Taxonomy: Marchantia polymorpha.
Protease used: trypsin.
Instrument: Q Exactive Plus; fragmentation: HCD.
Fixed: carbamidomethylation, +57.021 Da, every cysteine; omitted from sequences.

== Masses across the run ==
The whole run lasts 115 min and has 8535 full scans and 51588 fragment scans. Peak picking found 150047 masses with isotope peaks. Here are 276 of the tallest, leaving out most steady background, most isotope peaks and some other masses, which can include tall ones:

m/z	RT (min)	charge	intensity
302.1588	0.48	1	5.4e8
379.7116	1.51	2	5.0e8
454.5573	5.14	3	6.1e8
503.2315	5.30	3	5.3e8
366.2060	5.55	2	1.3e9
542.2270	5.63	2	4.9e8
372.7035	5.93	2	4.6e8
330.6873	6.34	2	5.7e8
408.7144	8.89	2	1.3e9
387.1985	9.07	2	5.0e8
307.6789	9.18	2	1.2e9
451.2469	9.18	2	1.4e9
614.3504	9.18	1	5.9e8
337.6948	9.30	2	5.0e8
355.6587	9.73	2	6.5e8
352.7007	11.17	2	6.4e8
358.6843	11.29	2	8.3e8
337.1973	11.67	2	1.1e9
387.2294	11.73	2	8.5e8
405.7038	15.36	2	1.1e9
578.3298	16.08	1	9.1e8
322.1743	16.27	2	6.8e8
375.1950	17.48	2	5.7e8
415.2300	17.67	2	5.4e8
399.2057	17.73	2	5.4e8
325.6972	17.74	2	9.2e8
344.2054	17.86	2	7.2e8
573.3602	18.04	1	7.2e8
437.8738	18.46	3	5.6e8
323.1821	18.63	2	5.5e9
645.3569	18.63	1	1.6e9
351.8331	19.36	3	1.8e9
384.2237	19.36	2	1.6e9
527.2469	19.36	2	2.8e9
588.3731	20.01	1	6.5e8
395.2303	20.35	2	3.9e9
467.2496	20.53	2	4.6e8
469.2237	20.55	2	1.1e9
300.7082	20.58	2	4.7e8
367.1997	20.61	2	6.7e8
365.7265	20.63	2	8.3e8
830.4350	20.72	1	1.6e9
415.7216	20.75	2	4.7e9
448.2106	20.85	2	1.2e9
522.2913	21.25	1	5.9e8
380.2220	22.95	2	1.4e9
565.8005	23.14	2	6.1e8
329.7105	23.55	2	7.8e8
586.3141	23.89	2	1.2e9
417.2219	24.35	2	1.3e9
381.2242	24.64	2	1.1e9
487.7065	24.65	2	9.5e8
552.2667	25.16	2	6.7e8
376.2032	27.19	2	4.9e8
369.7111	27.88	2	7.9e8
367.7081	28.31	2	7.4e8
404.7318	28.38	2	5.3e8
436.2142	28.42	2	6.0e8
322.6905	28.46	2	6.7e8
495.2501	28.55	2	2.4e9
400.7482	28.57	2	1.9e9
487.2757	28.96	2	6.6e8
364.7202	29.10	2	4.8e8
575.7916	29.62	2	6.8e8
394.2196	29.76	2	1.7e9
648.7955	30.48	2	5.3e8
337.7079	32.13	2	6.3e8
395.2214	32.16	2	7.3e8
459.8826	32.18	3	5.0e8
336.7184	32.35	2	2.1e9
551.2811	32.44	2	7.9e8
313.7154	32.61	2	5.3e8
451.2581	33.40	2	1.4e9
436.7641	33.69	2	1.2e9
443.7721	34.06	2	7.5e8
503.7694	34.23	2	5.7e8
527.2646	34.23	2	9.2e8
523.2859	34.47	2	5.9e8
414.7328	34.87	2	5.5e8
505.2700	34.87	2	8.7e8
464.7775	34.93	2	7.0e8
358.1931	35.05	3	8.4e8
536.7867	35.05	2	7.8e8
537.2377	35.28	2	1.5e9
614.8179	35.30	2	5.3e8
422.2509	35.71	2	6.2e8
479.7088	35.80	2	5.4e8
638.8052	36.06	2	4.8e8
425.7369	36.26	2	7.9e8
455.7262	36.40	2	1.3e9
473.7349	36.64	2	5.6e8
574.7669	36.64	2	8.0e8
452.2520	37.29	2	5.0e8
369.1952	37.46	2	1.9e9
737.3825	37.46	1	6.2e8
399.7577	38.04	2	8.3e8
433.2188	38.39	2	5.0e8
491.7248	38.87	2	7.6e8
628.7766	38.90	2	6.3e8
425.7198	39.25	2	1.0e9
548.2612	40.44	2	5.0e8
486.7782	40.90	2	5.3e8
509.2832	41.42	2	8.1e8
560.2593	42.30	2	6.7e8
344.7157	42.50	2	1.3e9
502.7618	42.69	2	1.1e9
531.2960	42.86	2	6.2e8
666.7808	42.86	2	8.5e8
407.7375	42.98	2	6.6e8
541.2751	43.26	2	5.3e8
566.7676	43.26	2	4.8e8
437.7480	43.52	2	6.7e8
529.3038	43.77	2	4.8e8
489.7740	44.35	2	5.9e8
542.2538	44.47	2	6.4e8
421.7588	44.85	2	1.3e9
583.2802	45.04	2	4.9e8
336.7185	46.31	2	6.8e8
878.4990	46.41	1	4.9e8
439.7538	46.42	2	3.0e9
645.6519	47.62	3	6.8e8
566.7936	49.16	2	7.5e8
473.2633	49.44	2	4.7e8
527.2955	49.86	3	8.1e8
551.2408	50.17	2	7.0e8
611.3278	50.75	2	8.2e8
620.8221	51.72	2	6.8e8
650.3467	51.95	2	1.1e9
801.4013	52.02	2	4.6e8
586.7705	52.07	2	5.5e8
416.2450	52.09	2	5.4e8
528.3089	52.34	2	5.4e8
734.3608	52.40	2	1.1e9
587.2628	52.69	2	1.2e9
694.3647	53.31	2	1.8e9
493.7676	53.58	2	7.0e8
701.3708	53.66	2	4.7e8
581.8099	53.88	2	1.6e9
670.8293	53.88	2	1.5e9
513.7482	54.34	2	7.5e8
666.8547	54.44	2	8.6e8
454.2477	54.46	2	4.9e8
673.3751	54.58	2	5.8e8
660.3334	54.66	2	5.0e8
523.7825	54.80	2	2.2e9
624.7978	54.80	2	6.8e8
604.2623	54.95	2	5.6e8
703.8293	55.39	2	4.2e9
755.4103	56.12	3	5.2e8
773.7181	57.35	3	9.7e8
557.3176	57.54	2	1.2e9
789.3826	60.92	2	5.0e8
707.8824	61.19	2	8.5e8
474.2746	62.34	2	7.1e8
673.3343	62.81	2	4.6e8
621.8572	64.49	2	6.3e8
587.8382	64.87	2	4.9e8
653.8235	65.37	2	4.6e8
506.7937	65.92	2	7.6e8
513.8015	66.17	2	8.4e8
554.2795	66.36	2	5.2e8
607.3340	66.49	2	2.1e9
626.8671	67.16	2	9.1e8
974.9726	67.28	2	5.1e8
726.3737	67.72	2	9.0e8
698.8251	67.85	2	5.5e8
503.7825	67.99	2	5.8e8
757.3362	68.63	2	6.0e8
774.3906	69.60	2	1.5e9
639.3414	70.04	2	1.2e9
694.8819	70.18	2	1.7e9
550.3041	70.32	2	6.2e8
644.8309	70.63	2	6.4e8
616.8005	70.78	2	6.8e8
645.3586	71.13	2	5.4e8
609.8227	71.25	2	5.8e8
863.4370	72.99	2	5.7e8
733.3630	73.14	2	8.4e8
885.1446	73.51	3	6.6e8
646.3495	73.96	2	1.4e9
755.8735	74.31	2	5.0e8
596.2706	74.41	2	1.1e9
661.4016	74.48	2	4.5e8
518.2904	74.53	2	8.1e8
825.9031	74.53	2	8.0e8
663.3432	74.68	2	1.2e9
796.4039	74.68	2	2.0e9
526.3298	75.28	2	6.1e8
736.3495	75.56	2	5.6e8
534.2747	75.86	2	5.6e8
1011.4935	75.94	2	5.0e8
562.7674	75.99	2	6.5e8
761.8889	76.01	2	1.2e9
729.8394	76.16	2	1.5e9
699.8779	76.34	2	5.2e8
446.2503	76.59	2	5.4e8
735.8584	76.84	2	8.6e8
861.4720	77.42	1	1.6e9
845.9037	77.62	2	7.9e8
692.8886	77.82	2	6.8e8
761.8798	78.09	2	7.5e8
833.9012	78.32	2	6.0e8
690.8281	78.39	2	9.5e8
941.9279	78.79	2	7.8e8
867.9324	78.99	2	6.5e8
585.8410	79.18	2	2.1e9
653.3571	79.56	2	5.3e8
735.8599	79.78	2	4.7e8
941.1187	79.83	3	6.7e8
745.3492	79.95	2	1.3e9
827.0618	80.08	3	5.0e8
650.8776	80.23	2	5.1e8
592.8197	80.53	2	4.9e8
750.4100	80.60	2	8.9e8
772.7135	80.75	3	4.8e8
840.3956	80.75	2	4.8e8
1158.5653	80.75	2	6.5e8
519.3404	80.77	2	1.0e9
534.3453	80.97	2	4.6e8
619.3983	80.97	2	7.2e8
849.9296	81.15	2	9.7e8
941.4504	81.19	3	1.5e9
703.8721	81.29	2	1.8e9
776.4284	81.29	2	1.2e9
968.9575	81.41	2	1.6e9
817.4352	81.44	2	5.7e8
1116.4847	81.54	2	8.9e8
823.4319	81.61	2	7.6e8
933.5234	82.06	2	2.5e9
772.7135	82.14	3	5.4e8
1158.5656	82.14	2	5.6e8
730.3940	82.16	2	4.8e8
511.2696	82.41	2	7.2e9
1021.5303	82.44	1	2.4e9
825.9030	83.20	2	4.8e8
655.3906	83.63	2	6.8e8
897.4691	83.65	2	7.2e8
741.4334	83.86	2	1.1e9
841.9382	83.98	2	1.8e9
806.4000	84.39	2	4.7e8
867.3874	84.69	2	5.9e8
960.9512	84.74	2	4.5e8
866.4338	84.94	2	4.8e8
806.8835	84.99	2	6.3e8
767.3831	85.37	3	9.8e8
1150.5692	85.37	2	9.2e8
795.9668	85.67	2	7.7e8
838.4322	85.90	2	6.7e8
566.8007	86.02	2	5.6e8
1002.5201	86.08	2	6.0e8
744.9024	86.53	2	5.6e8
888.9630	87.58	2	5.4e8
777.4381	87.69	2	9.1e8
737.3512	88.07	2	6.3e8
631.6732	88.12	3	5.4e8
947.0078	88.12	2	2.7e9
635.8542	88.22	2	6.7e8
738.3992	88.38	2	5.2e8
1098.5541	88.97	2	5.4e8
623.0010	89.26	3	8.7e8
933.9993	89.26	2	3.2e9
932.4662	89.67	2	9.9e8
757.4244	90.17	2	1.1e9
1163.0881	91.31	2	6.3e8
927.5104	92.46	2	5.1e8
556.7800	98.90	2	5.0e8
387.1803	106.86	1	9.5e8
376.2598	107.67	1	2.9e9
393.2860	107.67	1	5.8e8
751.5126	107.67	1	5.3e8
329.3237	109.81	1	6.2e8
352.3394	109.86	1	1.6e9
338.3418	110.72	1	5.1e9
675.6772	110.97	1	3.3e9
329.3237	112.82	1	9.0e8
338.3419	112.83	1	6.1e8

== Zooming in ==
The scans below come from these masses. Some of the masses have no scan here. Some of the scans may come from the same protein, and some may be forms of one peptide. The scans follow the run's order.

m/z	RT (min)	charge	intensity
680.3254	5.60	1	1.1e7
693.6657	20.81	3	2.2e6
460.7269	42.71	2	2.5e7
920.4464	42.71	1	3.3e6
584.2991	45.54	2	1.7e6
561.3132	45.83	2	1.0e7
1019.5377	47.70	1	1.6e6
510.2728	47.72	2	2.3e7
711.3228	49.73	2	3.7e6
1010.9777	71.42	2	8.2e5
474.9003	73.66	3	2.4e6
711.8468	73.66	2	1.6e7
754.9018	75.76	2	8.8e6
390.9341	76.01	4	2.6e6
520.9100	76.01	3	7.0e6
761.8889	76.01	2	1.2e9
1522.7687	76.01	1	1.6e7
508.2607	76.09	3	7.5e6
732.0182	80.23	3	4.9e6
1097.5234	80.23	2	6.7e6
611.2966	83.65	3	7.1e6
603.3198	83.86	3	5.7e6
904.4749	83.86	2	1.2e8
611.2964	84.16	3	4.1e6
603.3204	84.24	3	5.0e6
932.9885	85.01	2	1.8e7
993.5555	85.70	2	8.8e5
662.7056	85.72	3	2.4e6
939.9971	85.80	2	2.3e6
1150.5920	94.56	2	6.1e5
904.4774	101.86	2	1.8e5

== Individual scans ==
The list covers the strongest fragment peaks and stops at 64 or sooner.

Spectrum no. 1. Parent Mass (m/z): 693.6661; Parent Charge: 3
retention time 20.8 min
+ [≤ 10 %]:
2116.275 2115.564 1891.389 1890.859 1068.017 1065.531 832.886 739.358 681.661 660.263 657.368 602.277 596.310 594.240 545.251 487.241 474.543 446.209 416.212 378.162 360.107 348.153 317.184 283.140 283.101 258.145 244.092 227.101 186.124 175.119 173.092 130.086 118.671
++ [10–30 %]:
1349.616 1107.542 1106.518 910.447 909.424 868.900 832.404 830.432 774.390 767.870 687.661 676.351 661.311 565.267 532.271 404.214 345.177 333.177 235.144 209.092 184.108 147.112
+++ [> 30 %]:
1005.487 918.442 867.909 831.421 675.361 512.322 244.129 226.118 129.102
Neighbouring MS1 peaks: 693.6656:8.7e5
Fragment ions:
mz,ion
147.112,y1 +K
333.177,y3 +GE
404.214,y4 +A
532.271,y5 +Q
661.311,y6 +E
774.390,y7 +L
831.421,y8 +G
918.442,y9 +S
1005.487,y10 +S
1106.518,y11 +T
1349.616,y13 +DQ
739.358,y14^2+ +K
767.870,y15^2+ +G
867.909,y17^2+ +AE
244.129,b2 +DK
345.177,b3 +T
173.092,b3^2+
416.212,b4 +A
545.251,b5 +E
602.277,b6 +G
129.102,y1-H2O
130.086,y1-NH3
258.145,y2-H2O
909.424,y18-H2O^2+
226.118,b2-H2O
227.101,b2-NH3
317.184,a3
687.661,parent-H2O^3+
186.124,int GK
244.092,int DQ
Match: DKTAEGKDQTSSGLEQAGEK
Match probability: 99%
Source protein: Uncharacterized protein (AXG93_369s1410, A0A176VSX0)

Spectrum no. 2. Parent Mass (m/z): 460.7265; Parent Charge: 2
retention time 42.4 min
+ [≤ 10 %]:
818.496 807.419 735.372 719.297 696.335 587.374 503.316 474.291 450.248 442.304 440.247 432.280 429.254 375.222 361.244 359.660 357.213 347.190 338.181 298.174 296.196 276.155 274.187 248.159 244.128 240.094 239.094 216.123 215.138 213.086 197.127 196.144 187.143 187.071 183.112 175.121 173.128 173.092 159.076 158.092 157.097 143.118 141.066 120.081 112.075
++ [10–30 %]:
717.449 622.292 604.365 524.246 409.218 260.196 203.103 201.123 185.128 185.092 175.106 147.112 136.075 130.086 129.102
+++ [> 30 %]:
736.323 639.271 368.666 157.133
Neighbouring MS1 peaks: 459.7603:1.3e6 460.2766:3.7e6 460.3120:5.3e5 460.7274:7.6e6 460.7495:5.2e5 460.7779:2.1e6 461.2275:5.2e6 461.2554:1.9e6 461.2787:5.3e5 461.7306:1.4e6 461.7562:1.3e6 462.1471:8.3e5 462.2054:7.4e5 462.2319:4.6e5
Fragment ions:
mz,ion
175.121,y1 +R
409.218,y3 +SF
524.246,y4 +D
639.271,y5 +D
736.323,y6 +P
368.666,y6^2+
185.128,b2 +AI
158.092,y1-NH3
719.297,y6-NH3
359.660,y6-H2O^2+
157.133,a2
185.092,int PD-CO
213.086,int PD
120.081,imm. F
Match: AIPDDSFR
Match probability: 85%
Source protein: Cytidyltransferase-like domain-containing protein (Mp_3g25380, A0AAF6B4N3)

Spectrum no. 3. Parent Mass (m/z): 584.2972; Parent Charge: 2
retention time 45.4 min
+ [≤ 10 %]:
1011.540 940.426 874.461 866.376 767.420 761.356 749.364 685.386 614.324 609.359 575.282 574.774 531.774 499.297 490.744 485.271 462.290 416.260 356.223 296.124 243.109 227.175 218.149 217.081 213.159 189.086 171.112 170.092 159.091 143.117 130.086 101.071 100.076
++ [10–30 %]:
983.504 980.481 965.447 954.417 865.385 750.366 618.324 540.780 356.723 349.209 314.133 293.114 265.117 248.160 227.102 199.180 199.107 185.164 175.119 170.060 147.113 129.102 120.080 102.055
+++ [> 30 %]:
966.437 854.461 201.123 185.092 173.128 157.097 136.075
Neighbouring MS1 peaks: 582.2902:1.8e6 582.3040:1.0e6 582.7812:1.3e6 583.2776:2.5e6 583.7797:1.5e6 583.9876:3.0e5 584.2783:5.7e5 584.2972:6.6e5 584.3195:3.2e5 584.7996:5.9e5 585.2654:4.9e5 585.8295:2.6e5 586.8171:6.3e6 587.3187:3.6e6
Fragment ions:
mz,ion
147.113,y1 +K
248.160,y2 +T
349.209,y3 +T
462.290,y4 +L
609.359,y5 +F
767.420,y7 +GT
854.461,y8 +S
983.504,y9 +E
540.780,y10^2+ +P
185.092,b2 +SP
314.133,b3 +E
129.102,y1-H2O
130.086,y1-NH3
531.774,y10-H2O^2+
296.124,b3-H2O
157.097,a2
102.055,imm. E
120.080,imm. F
Match: SPESGTFLTTK
Match probability: 99%
Source protein: Histone deacetylase domain-containing protein (AXG93_1971s1060, A0A176WHP1)

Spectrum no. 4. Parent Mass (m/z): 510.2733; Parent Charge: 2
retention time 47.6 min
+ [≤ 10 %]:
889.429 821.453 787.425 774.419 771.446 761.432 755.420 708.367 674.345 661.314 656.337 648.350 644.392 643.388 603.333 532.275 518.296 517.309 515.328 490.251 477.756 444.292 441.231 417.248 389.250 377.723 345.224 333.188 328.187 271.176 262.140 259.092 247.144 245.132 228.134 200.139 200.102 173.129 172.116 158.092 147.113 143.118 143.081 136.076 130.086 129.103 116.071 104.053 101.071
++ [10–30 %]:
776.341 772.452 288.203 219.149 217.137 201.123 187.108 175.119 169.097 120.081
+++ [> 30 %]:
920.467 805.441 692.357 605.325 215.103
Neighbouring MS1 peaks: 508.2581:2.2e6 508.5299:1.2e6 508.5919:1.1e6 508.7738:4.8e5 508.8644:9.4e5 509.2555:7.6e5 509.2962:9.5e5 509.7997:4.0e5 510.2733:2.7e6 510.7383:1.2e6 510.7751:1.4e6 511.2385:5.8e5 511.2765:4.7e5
Fragment ions:
mz,ion
175.119,y1 +R
288.203,y2 +L
417.248,y3 +E
518.296,y4 +T
605.325,y5 +S
692.357,y6 +S
805.441,y7 +I
920.467,y8 +D
215.103,b2 +VD
328.187,b3 +I
158.092,y1-NH3
271.176,y2-NH3
674.345,y6-H2O
787.425,y7-H2O
187.108,a2
173.129,int IS-CO
201.123,int IS
Match: VDISSTELR
Match probability: 99%
Source protein: Cytidyltransferase-like domain-containing protein (Mp_3g25380, A0AAF6B4N3)

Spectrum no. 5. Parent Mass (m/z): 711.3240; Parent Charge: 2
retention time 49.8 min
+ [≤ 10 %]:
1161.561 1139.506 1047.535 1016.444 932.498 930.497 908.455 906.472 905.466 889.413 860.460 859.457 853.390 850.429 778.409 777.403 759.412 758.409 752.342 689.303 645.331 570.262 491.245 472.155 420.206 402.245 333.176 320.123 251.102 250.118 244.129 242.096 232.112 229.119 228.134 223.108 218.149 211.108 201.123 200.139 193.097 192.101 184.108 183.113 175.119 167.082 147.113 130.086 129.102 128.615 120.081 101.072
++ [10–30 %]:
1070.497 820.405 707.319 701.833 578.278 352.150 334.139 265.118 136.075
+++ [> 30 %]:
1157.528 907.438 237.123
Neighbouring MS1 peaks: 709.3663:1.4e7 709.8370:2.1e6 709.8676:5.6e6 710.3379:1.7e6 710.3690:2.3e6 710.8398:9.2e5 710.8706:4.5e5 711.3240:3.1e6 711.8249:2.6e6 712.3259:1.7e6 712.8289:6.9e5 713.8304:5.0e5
Fragment ions:
mz,ion
147.113,y1 +K
218.149,y2 +A
333.176,y3 +D
420.206,y4 +S
491.245,y5 +A
578.278,y6 +S
707.319,y7 +E
820.405,y8 +L
907.438,y9 +S
1070.497,y10 +Y
1157.528,y11 +S
265.118,b2 +TY
352.150,b3 +S
129.102,y1-H2O
130.086,y1-NH3
200.139,y2-H2O
201.123,y2-NH3
689.303,y7-H2O
570.262,y11-H2O^2+
334.139,b3-H2O
237.123,a2
223.108,int YS-CO
251.102,int YS
136.075,imm. Y
Match: TYSYSLESASDAK
Match probability: 99%
Source protein: Uncharacterized protein (MARPO_0112s0050, A0A2R6WC40)

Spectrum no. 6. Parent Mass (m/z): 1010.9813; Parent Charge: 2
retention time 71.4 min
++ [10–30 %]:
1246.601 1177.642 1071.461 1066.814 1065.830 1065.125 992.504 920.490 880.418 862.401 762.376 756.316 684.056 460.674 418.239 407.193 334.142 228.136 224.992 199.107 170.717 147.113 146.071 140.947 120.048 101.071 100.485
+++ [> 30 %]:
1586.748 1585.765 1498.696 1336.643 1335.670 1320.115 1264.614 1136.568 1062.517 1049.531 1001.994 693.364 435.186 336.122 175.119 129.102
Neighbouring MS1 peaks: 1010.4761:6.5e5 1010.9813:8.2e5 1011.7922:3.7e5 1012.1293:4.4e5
Fragment ions:
mz,ion
175.119,y1 +R
418.239,y4 +SGV
693.364,y6 +FQ
920.490,y9 +GGI
1049.531,y10 +E
1136.568,y11 +S
1264.614,y12 +Q
1335.670,y13 +A
1498.696,y14 +Y
1585.765,y15 +S
336.122,b3 +TSM[+15.9949]
435.186,b4 +V
756.316,b7 +SYA
1246.601,y12-H2O
407.193,a4
334.142,int SM[+15.9949]V
101.071,imm. Q
Match: TSM[+15.9949]VSYAQSEGGIFQSGVR isolated at M+1
Match probability: 99%
Source protein: Cytidyltransferase-like domain-containing protein (Mp_3g25380, A0AAF6B4N3)

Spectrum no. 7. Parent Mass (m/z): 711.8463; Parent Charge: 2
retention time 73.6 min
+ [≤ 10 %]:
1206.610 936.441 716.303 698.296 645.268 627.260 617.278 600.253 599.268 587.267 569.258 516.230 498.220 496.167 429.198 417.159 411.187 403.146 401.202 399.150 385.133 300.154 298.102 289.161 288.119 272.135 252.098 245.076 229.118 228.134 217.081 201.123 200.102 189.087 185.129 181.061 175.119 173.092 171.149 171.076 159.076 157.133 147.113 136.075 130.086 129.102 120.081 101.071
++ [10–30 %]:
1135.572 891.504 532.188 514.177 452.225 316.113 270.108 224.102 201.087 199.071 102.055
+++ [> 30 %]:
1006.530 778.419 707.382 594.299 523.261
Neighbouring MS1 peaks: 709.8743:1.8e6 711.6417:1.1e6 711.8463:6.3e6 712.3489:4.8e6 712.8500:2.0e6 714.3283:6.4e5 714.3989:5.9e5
Fragment ions:
mz,ion
175.119,y1 +R
289.161,y2 +N
452.225,y3 +Y
523.261,y4 +A
594.299,y5 +A
707.382,y6 +L
778.419,y7 +A
891.504,y8 +I
1006.530,y9 +D
1135.572,y10 +E
1206.610,y11 +A
217.081,b2 +ES
288.119,b3 +A
417.159,b4 +E
532.188,b5 +D
645.268,b6 +I
716.303,b7 +A
272.135,y2-NH3
199.071,b2-H2O
270.108,b3-H2O
399.150,b4-H2O
514.177,b5-H2O
627.260,b6-H2O
698.296,b7-H2O
102.055,a1
189.087,a2
617.278,a6
157.133,int IA-CO
159.076,int SA
173.092,int AE-CO
185.129,int IA
201.087,int AE
201.123,int DI-CO
229.118,int DI
245.076,int ED
298.102,int AED-H2O
300.154,int DIA
316.113,int AED
403.146,int SAED
429.198,int AEDI
136.075,imm. Y
Match: ESAEDIALAAYNR
Match probability: 99%
Source protein: Cytidyltransferase-like domain-containing protein (Mp_3g25380, A0AAF6B4N3)

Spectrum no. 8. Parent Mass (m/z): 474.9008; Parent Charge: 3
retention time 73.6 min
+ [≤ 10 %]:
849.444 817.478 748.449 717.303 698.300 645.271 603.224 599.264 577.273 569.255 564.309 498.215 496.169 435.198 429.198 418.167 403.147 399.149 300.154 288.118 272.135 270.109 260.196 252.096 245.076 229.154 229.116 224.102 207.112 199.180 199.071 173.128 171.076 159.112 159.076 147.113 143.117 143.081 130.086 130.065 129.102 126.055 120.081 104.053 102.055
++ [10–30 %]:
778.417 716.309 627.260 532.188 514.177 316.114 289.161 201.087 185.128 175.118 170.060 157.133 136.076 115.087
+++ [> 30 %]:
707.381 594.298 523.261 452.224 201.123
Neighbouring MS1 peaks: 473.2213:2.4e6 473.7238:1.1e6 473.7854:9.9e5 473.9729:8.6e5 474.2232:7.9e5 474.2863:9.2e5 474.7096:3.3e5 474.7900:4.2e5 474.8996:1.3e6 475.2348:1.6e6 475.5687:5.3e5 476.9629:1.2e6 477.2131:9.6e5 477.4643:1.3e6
Same neutral mass as scan 7, at another charge and at about the same time. The peaks in common include that scan's b7, y1, y2, y3, y4, y5, y6 and y7.
Fragment ions:
mz,ion
175.118,y1 +R
289.161,y2 +N
452.224,y3 +Y
523.261,y4 +A
594.298,y5 +A
707.381,y6 +L
778.417,y7 +A
288.118,b3 +ESA
532.188,b5 +ED
645.271,b6 +I
716.309,b7 +A
272.135,y2-NH3
435.198,y3-NH3
577.273,y5-NH3
199.071,b2-H2O
270.109,b3-H2O
399.149,b4-H2O
514.177,b5-H2O
627.260,b6-H2O
698.300,b7-H2O
102.055,a1
115.087,int AA-CO
143.081,int AA
157.133,int IA-CO
159.076,int SA
185.128,int IA
201.087,int AE
201.123,int DI-CO
229.116,int DI
245.076,int ED
300.154,int DIA
316.114,int AED
403.147,int SAED
429.198,int AEDI
136.076,imm. Y
Match: ESAEDIALAAYNR
Match probability: 99%
Source protein: Cytidyltransferase-like domain-containing protein (Mp_3g25380, A0AAF6B4N3)

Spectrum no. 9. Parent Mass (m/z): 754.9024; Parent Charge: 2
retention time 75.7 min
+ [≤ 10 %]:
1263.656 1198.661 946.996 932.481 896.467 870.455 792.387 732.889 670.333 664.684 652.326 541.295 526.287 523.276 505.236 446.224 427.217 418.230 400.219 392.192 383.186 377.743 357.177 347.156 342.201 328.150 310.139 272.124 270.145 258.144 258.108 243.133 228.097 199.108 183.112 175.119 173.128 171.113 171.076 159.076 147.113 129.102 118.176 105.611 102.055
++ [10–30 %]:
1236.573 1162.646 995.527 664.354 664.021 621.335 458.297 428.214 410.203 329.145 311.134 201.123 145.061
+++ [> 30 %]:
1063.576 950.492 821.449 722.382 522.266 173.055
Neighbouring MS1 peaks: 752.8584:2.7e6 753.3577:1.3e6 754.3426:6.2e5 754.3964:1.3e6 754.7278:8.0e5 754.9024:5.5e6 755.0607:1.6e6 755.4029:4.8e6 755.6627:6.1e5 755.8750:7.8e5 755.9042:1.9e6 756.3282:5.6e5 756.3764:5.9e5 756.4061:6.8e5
Fragment ions:
mz,ion
175.119,y1 +R
522.266,y4 +PYS
621.335,y5 +V
722.382,y6 +T
821.449,y7 +V
950.492,y8 +E
1063.576,y9 +L
1162.646,y10 +V
159.076,b2 +AS
347.156,b4 +ST
446.224,b5 +V
505.236,y4-NH3
932.481,y8-H2O
228.097,b3-H2O
329.145,b4-H2O
428.214,b5-H2O
541.295,b6-H2O
670.333,b7-H2O
870.455,b9-H2O
418.230,a5
173.128,int TV-CO
183.112,int TV-H2O
201.123,int TV
243.133,int LE
342.201,int VLE
102.055,imm. E
Match: ASSTVLEVTVPYSR
Match probability: 99%
Source protein: Cytidyltransferase-like domain-containing protein (Mp_3g25380, A0AAF6B4N3)

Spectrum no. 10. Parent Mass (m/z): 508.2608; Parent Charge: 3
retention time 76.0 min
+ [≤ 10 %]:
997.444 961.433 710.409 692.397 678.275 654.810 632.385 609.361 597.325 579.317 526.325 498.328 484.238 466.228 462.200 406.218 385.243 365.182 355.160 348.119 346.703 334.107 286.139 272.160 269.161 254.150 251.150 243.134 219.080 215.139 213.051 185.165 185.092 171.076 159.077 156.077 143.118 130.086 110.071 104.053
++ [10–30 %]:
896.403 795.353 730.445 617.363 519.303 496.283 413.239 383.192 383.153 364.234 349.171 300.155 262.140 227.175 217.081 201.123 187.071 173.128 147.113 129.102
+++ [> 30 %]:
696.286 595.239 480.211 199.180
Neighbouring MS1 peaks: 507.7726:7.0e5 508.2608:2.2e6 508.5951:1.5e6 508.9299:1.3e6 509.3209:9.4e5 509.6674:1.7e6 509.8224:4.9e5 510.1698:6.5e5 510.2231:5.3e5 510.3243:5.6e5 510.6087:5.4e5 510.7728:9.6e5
Fragment ions:
mz,ion
147.113,y1 +K
262.140,y2 +D
349.171,y3 +S
480.211,y4 +M
595.239,y5 +D
696.286,y6 +T
795.353,y7 +V
896.403,y8 +T
997.444,y9 +T
227.175,b2 +II
413.239,b4 +EG
526.325,b5 +L
129.102,y1-H2O
130.086,y1-NH3
462.200,y4-H2O
678.275,y6-H2O
609.361,b6-H2O
710.409,b7-H2O
199.180,a2
385.243,a4
498.328,a5
159.077,int EG-CO
173.128,int TV-CO
187.071,int EG
201.123,int TV
215.139,int LT
217.081,int TD
219.080,int MS
243.134,int IE
254.150,int GLT-H2O
272.160,int GLT
300.155,int IEG
334.107,int DMS
348.119,int TDM
104.053,imm. M
Match: IIEGLTTVTDMSDK
Match probability: 99%
Source protein: Uncharacterized protein (MARPO_0112s0050, A0A2R6WC40)

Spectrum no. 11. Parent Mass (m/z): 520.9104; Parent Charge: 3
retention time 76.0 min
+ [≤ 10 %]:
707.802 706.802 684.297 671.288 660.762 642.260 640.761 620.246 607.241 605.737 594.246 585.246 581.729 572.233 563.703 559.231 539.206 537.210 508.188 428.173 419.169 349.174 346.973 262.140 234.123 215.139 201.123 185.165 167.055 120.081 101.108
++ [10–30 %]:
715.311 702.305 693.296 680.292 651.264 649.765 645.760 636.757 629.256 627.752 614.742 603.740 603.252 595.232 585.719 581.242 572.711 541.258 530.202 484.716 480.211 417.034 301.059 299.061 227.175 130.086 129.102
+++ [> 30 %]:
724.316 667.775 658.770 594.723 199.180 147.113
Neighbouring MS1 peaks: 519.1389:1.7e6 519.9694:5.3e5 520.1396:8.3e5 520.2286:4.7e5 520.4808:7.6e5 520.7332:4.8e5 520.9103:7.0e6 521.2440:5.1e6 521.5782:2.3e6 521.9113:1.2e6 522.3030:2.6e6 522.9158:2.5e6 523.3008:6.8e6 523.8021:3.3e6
Compared with scan 10, the neutral mass is about 37.95 Da heavier. Recurring here: scan 10's b2, y1, y2, y3 and y4.
Fragment ions:
mz,ion
147.113,y1 +K
262.140,y2 +D
349.174,y3 +S
480.211,y4 +M
603.252,y11^2+
667.775,y12^2+ +E
724.316,y13^2+ +I
227.175,b2 +II
129.102,y1-H2O
130.086,y1-NH3
594.246,y11-H2O^2+
658.770,y12-H2O^2+
715.311,y13-H2O^2+
199.180,a2
101.108,imm. K
Match: IIEGLTTVTDMSDK with a calcium ion in place of two protons (+37.947 Da); the site is not settled
Match probability: 90%
Source protein: Uncharacterized protein (MARPO_0112s0050, A0A2R6WC40)

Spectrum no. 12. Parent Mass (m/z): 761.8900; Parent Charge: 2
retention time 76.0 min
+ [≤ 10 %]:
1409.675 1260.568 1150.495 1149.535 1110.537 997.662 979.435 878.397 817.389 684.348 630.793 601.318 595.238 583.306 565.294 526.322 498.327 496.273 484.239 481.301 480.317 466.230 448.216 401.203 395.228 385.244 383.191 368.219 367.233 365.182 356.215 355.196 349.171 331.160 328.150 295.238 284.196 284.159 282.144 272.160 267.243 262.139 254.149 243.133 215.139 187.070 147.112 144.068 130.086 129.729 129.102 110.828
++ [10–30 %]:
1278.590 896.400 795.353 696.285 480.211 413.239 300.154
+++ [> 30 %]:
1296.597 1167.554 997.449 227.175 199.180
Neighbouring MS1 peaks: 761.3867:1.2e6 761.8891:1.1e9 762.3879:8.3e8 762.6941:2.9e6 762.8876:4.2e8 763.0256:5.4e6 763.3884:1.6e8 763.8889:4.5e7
Same neutral mass as scan 10, at another charge and at about the same time. Recurring here: scan 10's y2, y3, y4, y5, y6, y7, y8 and y9.
Fragment ions:
mz,ion
147.112,y1 +K
262.139,y2 +D
349.171,y3 +S
480.211,y4 +M
595.238,y5 +D
696.285,y6 +T
795.353,y7 +V
896.400,y8 +T
997.449,y9 +T
1110.537,y10 +L
1167.554,y11 +G
1296.597,y12 +E
1409.675,y13 +I
227.175,b2 +II
356.215,b3 +E
413.239,b4 +G
526.322,b5 +L
129.102,y1-H2O
130.086,y1-NH3
331.160,y3-H2O
878.397,y8-H2O
979.435,y9-H2O
1149.535,y11-H2O
1278.590,y12-H2O
395.228,b4-H2O
199.180,a2
385.244,a4
498.327,a5
187.070,int EG
215.139,int LT
243.133,int IE
254.149,int GLT-H2O
272.160,int GLT
282.144,int IEG-H2O
300.154,int IEG
401.203,int EGLT
Match: IIEGLTTVTDMSDK
Match probability: 99%
Source protein: Uncharacterized protein (MARPO_0112s0050, A0A2R6WC40)

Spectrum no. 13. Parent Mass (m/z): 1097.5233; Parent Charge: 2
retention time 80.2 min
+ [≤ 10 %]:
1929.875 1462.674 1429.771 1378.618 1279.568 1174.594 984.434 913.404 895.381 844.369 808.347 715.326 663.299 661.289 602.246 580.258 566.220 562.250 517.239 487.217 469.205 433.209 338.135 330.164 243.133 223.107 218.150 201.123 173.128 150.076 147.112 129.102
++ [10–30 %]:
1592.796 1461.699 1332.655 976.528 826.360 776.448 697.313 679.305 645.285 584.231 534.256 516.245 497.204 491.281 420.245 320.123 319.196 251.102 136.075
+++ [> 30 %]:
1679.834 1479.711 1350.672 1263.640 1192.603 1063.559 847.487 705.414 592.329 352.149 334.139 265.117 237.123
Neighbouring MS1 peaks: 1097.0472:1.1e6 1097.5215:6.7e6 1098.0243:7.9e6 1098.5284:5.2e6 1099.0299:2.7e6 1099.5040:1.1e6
Fragment ions:
mz,ion
147.112,y1 +K
218.150,y2 +A
319.196,y3 +T
420.245,y4 +T
491.281,y5 +A
592.329,y6 +T
705.414,y7 +L
776.448,y8 +A
847.487,y9 +A
976.528,y10 +E
1063.559,y11 +S
1192.603,y12 +E
1263.640,y13 +A
1350.672,y14 +S
1479.711,y15 +E
1592.796,y16 +L
1679.834,y17 +S
265.117,b2 +TY
352.149,b3 +S
602.246,b5 +YS
715.326,b6 +L
844.369,b7 +E
129.102,y1-H2O
201.123,y2-NH3
1174.594,y12-H2O
1332.655,y14-H2O
1461.699,y15-H2O
334.139,b3-H2O
497.204,b4-H2O
584.231,b5-H2O
697.313,b6-H2O
826.360,b7-H2O
984.434,b9-H2O
237.123,a2
223.107,int YS-CO
243.133,int LE
251.102,int YS
320.123,int SYS-H2O
330.164,int SLE
338.135,int SYS
136.075,imm. Y
Match: TYSYSLESAESEAALTATTAK
Match probability: 99%
Source protein: Uncharacterized protein (MARPO_0112s0050, A0A2R6WC40)

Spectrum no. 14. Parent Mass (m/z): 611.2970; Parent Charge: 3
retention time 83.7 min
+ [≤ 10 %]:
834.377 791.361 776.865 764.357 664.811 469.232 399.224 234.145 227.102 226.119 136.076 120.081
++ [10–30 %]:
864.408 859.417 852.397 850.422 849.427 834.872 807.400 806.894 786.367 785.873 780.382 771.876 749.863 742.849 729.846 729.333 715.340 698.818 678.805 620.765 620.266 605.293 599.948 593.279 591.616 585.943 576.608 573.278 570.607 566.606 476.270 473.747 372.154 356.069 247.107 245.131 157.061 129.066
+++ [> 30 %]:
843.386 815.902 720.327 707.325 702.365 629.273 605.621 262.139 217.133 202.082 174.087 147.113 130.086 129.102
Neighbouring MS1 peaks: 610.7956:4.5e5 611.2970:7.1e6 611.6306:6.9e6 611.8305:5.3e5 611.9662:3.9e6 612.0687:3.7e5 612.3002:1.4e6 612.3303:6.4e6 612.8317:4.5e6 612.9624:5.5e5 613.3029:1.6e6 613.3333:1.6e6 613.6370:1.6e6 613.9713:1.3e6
Fragment ions:
mz,ion
147.113,y1 +K
262.139,y2 +D
476.270,y4 +TL
780.382,y13^2+
815.902,y14^2+ +A
859.417,y15^2+ +S
573.278,y15^3+
202.082,b2 +NS
129.102,y1-H2O
130.086,y1-NH3
771.876,y13-NH3^2+
806.894,y14-H2O^2+
174.087,a2
605.293,parent-H2O^3+
605.621,parent-NH3^3+
120.081,imm. F
807.400,y14-H2O^2+ isotope
Match: NSATIQFQTLDVTLDK + a calcium ion in place of two protons (+37.947 Da) (site open)
Match probability: 40%
Source protein: Uncharacterized protein (MARPO_0112s0050, A0A2R6WC40), if the peptide is right

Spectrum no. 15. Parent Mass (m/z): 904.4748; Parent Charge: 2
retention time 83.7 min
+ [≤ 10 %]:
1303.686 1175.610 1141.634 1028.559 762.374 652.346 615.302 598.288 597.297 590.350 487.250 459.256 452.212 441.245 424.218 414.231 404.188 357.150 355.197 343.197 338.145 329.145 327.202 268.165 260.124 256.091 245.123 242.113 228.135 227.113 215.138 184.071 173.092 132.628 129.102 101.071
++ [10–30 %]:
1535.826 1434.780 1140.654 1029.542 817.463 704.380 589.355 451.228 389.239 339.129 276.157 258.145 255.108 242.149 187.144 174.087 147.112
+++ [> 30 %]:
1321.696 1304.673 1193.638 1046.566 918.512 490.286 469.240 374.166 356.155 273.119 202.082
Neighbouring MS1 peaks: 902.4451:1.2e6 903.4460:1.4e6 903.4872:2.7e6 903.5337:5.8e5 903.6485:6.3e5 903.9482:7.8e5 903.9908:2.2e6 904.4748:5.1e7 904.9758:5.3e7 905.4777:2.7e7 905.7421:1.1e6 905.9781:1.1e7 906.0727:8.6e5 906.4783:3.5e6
Fragment ions:
mz,ion
147.112,y1 +K
276.157,y2 +E
389.239,y3 +L
490.286,y4 +T
589.355,y5 +V
704.380,y6 +D
817.463,y7 +L
918.512,y8 +T
1046.566,y9 +Q
1193.638,y10 +F
1321.696,y11 +Q
1434.780,y12 +I
1535.826,y13 +T
202.082,b2 +NS
273.119,b3 +A
374.166,b4 +T
487.250,b5 +I
615.302,b6 +Q
762.374,b7 +F
129.102,y1-H2O
258.145,y2-H2O
1028.559,y9-H2O
1029.542,y9-NH3
1303.686,y11-H2O
1304.673,y11-NH3
652.346,y11-H2O^2+
184.071,b2-H2O
255.108,b3-H2O
256.091,b3-NH3
356.155,b4-H2O
469.240,b5-H2O
597.297,b6-H2O
174.087,a2
245.123,a3
459.256,a5
173.092,int AT
187.144,int TI-CO
215.138,int TI
242.113,int SAT-H2O
242.149,int IQ
260.124,int SAT
343.197,int TIQ
404.188,int QFQ
414.231,int ATIQ
101.071,imm. Q
Match: NSATIQFQTLDVTLEK
Match probability: 99%
Source protein: Uncharacterized protein (MARPO_0112s0050, A0A2R6WC40)

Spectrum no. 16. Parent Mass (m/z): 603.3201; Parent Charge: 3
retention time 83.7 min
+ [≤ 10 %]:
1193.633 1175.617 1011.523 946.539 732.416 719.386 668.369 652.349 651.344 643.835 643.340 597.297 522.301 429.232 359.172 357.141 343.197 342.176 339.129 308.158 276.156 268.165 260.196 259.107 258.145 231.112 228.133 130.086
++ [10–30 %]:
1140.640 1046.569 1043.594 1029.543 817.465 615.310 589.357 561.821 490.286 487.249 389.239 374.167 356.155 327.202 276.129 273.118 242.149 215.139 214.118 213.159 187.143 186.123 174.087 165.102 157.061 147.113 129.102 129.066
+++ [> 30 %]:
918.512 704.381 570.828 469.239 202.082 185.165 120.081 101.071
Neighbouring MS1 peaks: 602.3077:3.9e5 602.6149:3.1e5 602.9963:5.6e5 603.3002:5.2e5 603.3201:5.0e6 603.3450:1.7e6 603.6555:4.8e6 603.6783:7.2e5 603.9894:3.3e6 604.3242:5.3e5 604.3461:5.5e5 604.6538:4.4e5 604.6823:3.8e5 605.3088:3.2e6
The same neutral mass as scan 15, in a different charge state and at about the same time. Shared peaks include scan 15's y3, y4, y5, y6, y7, y8, y9 and y10.
Fragment ions:
mz,ion
147.113,y1 +K
276.156,y2 +E
389.239,y3 +L
490.286,y4 +T
589.357,y5 +V
704.381,y6 +D
817.465,y7 +L
918.512,y8 +T
1046.569,y9 +Q
1193.633,y10 +F
202.082,b2 +NS
273.118,b3 +A
374.167,b4 +T
487.249,b5 +I
615.310,b6 +Q
129.102,y1-H2O
130.086,y1-NH3
258.145,y2-H2O
1029.543,y9-NH3
1175.617,y10-H2O
652.349,y11-H2O^2+
356.155,b4-H2O
357.141,b4-NH3
469.239,b5-H2O
597.297,b6-H2O
174.087,a2
187.143,int TI-CO
215.139,int TI
242.149,int IQ
343.197,int TIQ
429.232,int TLDV
101.071,imm. Q
120.081,imm. F
Match: NSATIQFQTLDVTLEK
Match probability: 99%
Source protein: Uncharacterized protein (MARPO_0112s0050, A0A2R6WC40)

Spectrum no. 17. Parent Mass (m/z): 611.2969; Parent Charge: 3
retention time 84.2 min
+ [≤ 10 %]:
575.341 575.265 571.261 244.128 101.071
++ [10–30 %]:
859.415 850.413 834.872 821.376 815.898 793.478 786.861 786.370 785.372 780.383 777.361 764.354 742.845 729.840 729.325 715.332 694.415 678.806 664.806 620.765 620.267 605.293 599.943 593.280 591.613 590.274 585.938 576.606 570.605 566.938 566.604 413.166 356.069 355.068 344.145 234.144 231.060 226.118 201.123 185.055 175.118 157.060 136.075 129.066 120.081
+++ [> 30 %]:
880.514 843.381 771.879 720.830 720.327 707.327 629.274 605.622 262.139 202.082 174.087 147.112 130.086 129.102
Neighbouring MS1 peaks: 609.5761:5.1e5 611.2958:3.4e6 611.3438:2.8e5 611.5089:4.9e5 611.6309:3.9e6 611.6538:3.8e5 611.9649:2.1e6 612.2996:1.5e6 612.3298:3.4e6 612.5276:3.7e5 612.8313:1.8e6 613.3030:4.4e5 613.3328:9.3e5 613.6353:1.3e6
Fragment ions:
mz,ion
147.112,y1 +K
262.139,y2 +D
575.341,y5 +VTL
780.383,y13^2+
815.898,y14^2+ +A
859.415,y15^2+ +S
202.082,b2 +NS
129.102,y1-H2O
130.086,y1-NH3
244.128,y2-H2O
664.806,y11-NH3^2+
850.413,y15-H2O^2+
185.055,b2-NH3
174.087,a2
605.293,parent-H2O^3+
605.622,parent-NH3^3+
101.071,imm. Q
120.081,imm. F
Match: NSATIQFQTLDVTLDK plus a calcium ion in place of two protons (+37.947 Da), site not determined
Match probability: 40%
Source protein: Uncharacterized protein (MARPO_0112s0050, A0A2R6WC40), if the peptide is right

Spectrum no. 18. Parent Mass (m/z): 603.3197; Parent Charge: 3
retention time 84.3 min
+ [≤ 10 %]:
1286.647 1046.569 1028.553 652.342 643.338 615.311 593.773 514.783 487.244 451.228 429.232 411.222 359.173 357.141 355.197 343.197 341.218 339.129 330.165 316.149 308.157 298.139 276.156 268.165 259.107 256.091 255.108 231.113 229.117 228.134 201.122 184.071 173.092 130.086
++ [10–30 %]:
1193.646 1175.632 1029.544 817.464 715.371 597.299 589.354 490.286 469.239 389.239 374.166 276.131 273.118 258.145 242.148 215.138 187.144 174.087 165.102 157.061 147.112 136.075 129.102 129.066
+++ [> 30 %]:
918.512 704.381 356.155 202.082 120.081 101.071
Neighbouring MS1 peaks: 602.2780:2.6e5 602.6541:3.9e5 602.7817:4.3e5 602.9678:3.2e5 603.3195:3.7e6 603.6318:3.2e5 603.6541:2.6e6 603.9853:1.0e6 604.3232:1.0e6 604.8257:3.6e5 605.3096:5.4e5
Same precursor as scan 16. Shared peaks include scan 16's y3, y4, y5, y6, y7, y8, y9 and y10.
Fragment ions:
mz,ion
147.112,y1 +K
276.156,y2 +E
389.239,y3 +L
490.286,y4 +T
589.354,y5 +V
704.381,y6 +D
817.464,y7 +L
918.512,y8 +T
1046.569,y9 +Q
1193.646,y10 +F
202.082,b2 +NS
273.118,b3 +A
374.166,b4 +T
615.311,b6 +IQ
129.102,y1-H2O
130.086,y1-NH3
258.145,y2-H2O
1028.553,y9-H2O
1029.544,y9-NH3
514.783,y9-H2O^2+
1175.632,y10-H2O
652.342,y11-H2O^2+
184.071,b2-H2O
255.108,b3-H2O
256.091,b3-NH3
356.155,b4-H2O
357.141,b4-NH3
469.239,b5-H2O
597.299,b6-H2O
174.087,a2
173.092,int AT
187.144,int TI-CO
201.122,int VT
215.138,int TI
229.117,int LD
242.148,int IQ
298.139,int DVT-H2O
316.149,int DVT
330.165,int TLD
343.197,int TIQ
429.232,int TLDV
101.071,imm. Q
120.081,imm. F
Match: NSATIQFQTLDVTLEK
Match probability: 99%
Source protein: Uncharacterized protein (MARPO_0112s0050, A0A2R6WC40)

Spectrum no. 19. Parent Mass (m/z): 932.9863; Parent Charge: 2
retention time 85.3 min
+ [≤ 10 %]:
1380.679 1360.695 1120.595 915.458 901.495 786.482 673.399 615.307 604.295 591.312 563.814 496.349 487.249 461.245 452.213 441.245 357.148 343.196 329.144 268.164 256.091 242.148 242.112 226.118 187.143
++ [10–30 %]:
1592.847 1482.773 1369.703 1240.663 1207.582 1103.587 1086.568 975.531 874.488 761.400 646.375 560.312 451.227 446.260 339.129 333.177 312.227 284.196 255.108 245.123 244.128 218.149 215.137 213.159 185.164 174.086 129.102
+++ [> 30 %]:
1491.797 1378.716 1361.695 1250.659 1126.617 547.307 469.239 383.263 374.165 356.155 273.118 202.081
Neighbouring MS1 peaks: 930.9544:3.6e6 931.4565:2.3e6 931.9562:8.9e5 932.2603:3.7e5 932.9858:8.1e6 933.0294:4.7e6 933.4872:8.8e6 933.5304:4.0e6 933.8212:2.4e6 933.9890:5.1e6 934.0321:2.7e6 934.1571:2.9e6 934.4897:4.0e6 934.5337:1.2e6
Fragment ions:
mz,ion
218.149,y2 +KA
333.177,y3 +D
446.260,y4 +L
547.307,y5 +T
646.375,y6 +V
761.400,y7 +D
874.488,y8 +L
975.531,y9 +T
1103.587,y10 +Q
1250.659,y11 +F
1378.716,y12 +Q
1491.797,y13 +I
1592.847,y14 +T
202.081,b2 +NS
273.118,b3 +A
374.165,b4 +T
487.249,b5 +I
615.307,b6 +Q
1360.695,y12-H2O
1361.695,y12-NH3
255.108,b3-H2O
256.091,b3-NH3
356.155,b4-H2O
469.239,b5-H2O
174.086,a2
245.123,a3
187.143,int TI-CO
215.137,int TI
242.148,int IQ
244.128,int DK
343.196,int TIQ
Match: NSATIQFQTLDVTLDKA
Match probability: 99%
Source protein: Uncharacterized protein (MARPO_0112s0050, A0A2R6WC40)

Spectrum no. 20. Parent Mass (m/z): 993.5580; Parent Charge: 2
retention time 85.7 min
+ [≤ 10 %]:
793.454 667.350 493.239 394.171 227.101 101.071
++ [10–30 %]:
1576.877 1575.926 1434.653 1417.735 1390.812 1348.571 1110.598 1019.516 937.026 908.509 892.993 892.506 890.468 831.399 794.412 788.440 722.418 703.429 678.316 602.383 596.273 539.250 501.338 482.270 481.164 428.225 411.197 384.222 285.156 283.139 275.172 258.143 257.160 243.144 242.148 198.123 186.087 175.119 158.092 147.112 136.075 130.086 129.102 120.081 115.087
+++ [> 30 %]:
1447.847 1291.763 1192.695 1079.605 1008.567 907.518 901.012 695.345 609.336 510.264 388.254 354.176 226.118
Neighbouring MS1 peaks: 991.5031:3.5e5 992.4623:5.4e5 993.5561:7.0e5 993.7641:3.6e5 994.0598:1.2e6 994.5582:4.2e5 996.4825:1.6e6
Fragment ions:
mz,ion
147.112,y1 +K
275.172,y2 +Q
388.254,y3 +I
501.338,y4 +I
602.383,y5 +T
703.429,y6 +T
907.518,y8 +GF
1008.567,y9 +T
1192.695,y11 +IA
1291.763,y12 +V
1390.812,y13 +V
1447.847,y14 +G
1575.926,y15 +Q
901.012,y17^2+ +PQ
186.087,b2 +NA
283.139,b3 +P
411.197,b4 +Q
539.250,b5 +Q
596.273,b6 +G
695.345,b7 +V
794.412,b8 +V
129.102,y1-H2O
130.086,y1-NH3
257.160,y2-H2O
258.143,y2-NH3
892.506,y17-NH3^2+
394.171,b4-NH3
678.316,b7-NH3
890.468,b9-NH3
158.092,a2
667.350,a7
198.123,int PQ-CO
226.118,int PQ
242.148,int IQ
285.156,int QGV
354.176,int PQQ
384.222,int QGVV
510.264,int PQQGV
609.336,int PQQGVV
101.071,imm. Q
120.081,imm. F
Match: NAPQQGVVIATGFTTIIQK
Match probability: 99%
Source protein: Uncharacterized protein (MARPO_0112s0050, A0A2R6WC40)

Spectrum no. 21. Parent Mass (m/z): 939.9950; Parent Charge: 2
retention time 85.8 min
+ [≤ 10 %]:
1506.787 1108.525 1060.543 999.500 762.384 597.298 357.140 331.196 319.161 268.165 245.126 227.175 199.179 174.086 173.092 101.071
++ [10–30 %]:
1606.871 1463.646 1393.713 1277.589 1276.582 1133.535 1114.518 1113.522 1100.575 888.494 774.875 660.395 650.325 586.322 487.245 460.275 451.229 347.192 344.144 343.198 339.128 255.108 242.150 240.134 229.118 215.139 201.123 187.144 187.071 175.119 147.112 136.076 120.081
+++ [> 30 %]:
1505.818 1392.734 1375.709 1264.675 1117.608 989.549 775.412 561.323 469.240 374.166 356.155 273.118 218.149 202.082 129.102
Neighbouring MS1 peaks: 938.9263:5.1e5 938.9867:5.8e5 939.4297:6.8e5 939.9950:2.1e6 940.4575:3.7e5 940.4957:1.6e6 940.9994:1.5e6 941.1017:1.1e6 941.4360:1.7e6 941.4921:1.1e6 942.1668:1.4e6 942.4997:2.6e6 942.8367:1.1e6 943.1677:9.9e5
Against scan 16, this peptide measures about 71.04 Da heavier. Recurring here: that scan's b2, b3, b4 and b5. Shifted by that mass: scan 16's y1 to 218.149 (y2 here), y2 to 347.192 (y3 here), y3 to 460.275 (y4 here), y4 to 561.323 (y5 here), y5 to 660.395 (y6 here).
Fragment ions:
mz,ion
218.149,y2 +KA
347.192,y3 +E
460.275,y4 +L
561.323,y5 +T
660.395,y6 +V
775.412,y7 +D
888.494,y8 +L
989.549,y9 +T
1117.608,y10 +Q
1264.675,y11 +F
1392.734,y12 +Q
1505.818,y13 +I
1606.871,y14 +T
202.082,b2 +NS
273.118,b3 +A
374.166,b4 +T
487.245,b5 +I
762.384,b7 +QF
201.123,y2-NH3
1100.575,y10-NH3
1375.709,y12-NH3
255.108,b3-H2O
356.155,b4-H2O
357.140,b4-NH3
469.240,b5-H2O
597.298,b6-H2O
174.086,a2
245.126,a3
173.092,int AT
187.144,int TI-CO
215.139,int TI
229.118,int LD
242.150,int IQ
343.198,int TIQ
101.071,imm. Q
120.081,imm. F
Match: NSATIQFQTLDVTLEKA
Match probability: 99%
Source protein: Uncharacterized protein (MARPO_0112s0050, A0A2R6WC40)

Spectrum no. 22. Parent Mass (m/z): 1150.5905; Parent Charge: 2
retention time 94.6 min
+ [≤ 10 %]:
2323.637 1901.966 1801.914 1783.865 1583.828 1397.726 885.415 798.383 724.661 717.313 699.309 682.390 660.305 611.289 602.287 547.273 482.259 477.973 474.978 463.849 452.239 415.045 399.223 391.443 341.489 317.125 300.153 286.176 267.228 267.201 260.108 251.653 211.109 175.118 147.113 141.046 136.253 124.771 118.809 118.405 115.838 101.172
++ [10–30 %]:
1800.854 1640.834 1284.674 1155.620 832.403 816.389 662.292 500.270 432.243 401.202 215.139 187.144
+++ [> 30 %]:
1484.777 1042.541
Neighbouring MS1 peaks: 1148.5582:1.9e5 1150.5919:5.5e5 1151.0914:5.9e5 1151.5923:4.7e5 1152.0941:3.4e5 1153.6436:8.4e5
Fragment ions:
mz,ion
147.113,y1 +K
432.243,y4 +GVE
547.273,y5 +D
662.292,y6 +D
832.403,y8 +GL
1042.541,y10 +PL
1155.620,y11 +L
1284.674,y12 +E
1484.777,y14 +SL
1583.828,y15 +V
215.139,b2 +TL
286.176,b3 +A
401.202,b4 +D
500.270,b5 +V
660.305,b6 +C
717.313,b7 +G
816.389,b8 +V
1783.865,y17-NH3
482.259,b5-H2O
699.309,b7-H2O
798.383,b8-H2O
885.415,b9-H2O
187.144,a2
260.108,int VC
300.153,int LAD
317.125,int VCG
399.223,int LADV
Match: TLADVCGVSLELPLGLDDGVEK
Match probability: 99%
Source protein: Cytidyltransferase-like domain-containing protein (Mp_3g25380, A0AAF6B4N3)

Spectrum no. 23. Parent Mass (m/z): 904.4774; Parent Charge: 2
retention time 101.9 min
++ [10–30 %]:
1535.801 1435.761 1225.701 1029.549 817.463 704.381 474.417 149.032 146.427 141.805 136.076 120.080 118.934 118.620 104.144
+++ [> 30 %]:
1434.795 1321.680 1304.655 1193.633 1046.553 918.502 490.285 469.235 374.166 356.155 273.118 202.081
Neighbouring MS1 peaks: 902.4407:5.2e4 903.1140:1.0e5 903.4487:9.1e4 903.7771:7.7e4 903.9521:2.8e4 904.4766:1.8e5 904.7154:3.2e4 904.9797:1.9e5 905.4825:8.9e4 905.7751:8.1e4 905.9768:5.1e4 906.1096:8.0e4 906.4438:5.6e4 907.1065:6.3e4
The same neutral mass as scan 16, in a different charge state, but 18 min later. Shared peaks include that scan's b3, b4, y4, y6, y7, y8, y9 and y10.
Fragment ions:
mz,ion
490.285,y4
704.381,y6 +DV
817.463,y7 +L
918.502,y8 +T
1046.553,y9 +Q
1193.633,y10 +F
1321.680,y11 +Q
1434.795,y12 +I
1535.801,y13 +T
202.081,b2 +NS
273.118,b3 +A
374.166,b4 +T
1029.549,y9-NH3
1304.655,y11-NH3
356.155,b4-H2O
469.235,b5-H2O
120.080,imm. F
Match: NSATIQFQTLDVTLEK
Match probability: 99%
Source protein: Uncharacterized protein (MARPO_0112s0050, A0A2R6WC40)

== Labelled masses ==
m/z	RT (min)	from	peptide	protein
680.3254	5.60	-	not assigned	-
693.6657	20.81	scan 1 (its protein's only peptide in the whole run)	DKTAEGKDQTSSGLEQAGEK	Uncharacterized protein (A0A176VSX0) (rests on one peptide)
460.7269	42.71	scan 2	AIPDDSFR	Cytidyltransferase-like domain-containing protein (A0AAF6B4N3)
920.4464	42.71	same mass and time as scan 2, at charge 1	AIPDDSFR	Cytidyltransferase-like domain-containing protein (A0AAF6B4N3)
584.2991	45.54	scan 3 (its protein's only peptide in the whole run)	SPESGTFLTTK	Histone deacetylase domain-containing protein (A0A176WHP1) (rests on one peptide)
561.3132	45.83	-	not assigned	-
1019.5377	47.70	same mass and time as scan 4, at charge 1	VDISSTELR	Cytidyltransferase-like domain-containing protein (A0AAF6B4N3)
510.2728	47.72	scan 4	VDISSTELR	Cytidyltransferase-like domain-containing protein (A0AAF6B4N3)
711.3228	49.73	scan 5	TYSYSLESASDAK	Uncharacterized protein (A0A2R6WC40)
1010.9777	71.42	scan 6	TSM[+15.9949]VSYAQSEGGIFQSGVR isolated at M+1	Cytidyltransferase-like domain-containing protein (A0AAF6B4N3)
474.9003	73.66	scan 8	ESAEDIALAAYNR	Cytidyltransferase-like domain-containing protein (A0AAF6B4N3)
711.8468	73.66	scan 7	ESAEDIALAAYNR	Cytidyltransferase-like domain-containing protein (A0AAF6B4N3)
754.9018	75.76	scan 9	ASSTVLEVTVPYSR	Cytidyltransferase-like domain-containing protein (A0AAF6B4N3)
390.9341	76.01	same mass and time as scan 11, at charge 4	IIEGLTTVTDMSDK with a calcium ion in place of two protons (+37.947 Da); the site is not settled	Uncharacterized protein (A0A2R6WC40)
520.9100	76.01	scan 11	IIEGLTTVTDMSDK, carrying a calcium ion in place of two protons (+37.947 Da) at an undetermined site	Uncharacterized protein (A0A2R6WC40)
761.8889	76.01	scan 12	IIEGLTTVTDMSDK	Uncharacterized protein (A0A2R6WC40)
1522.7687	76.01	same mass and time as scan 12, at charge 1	IIEGLTTVTDMSDK	Uncharacterized protein (A0A2R6WC40)
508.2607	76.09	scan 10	IIEGLTTVTDMSDK	Uncharacterized protein (A0A2R6WC40)
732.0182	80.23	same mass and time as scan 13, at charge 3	TYSYSLESAESEAALTATTAK	Uncharacterized protein (A0A2R6WC40)
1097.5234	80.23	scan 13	TYSYSLESAESEAALTATTAK	Uncharacterized protein (A0A2R6WC40)
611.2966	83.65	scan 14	NSATIQFQTLDVTLDK + a calcium ion in place of two protons (+37.947 Da) (site open) (only a guess)	Uncharacterized protein (A0A2R6WC40), if the peptide is right
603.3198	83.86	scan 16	NSATIQFQTLDVTLEK	Uncharacterized protein (A0A2R6WC40)
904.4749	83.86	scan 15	NSATIQFQTLDVTLEK	Uncharacterized protein (A0A2R6WC40)
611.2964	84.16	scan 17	NSATIQFQTLDVTLDK with a calcium ion in place of two protons (+37.947 Da); the site is not settled (only a guess)	Uncharacterized protein (A0A2R6WC40), if the peptide is right
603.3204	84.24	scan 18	NSATIQFQTLDVTLEK	Uncharacterized protein (A0A2R6WC40)
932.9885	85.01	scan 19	NSATIQFQTLDVTLDKA	Uncharacterized protein (A0A2R6WC40)
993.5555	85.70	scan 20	NAPQQGVVIATGFTTIIQK	Uncharacterized protein (A0A2R6WC40)
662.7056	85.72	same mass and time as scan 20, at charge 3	NAPQQGVVIATGFTTIIQK	Uncharacterized protein (A0A2R6WC40)
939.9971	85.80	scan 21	NSATIQFQTLDVTLEKA	Uncharacterized protein (A0A2R6WC40)
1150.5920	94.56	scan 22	TLADVCGVSLELPLGLDDGVEK	Cytidyltransferase-like domain-containing protein (A0AAF6B4N3)
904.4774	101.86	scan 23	NSATIQFQTLDVTLEK	Uncharacterized protein (A0A2R6WC40)

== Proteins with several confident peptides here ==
- Scans 2, 4, 6, 7, 8, 9 and 22: 6 peptides of Cytidyltransferase-like domain-containing protein (Mp_3g25380, A0AAF6B4N3). These scans cover residues 40-53, 71-83, 153-174, 196-214 and 364-380 of its 386 residues.
- Scans 5, 10, 11, 12, 13, 15, 16, 18, 19, 20, 21 and 23: 7 peptides of Uncharacterized protein (MARPO_0112s0050, A0A2R6WC40). These scans cover residues 342-358, 361-395, 743-761, 846-862 and 1033-1045 of its 1076 residues. Scans 14 and 17 may belong here too.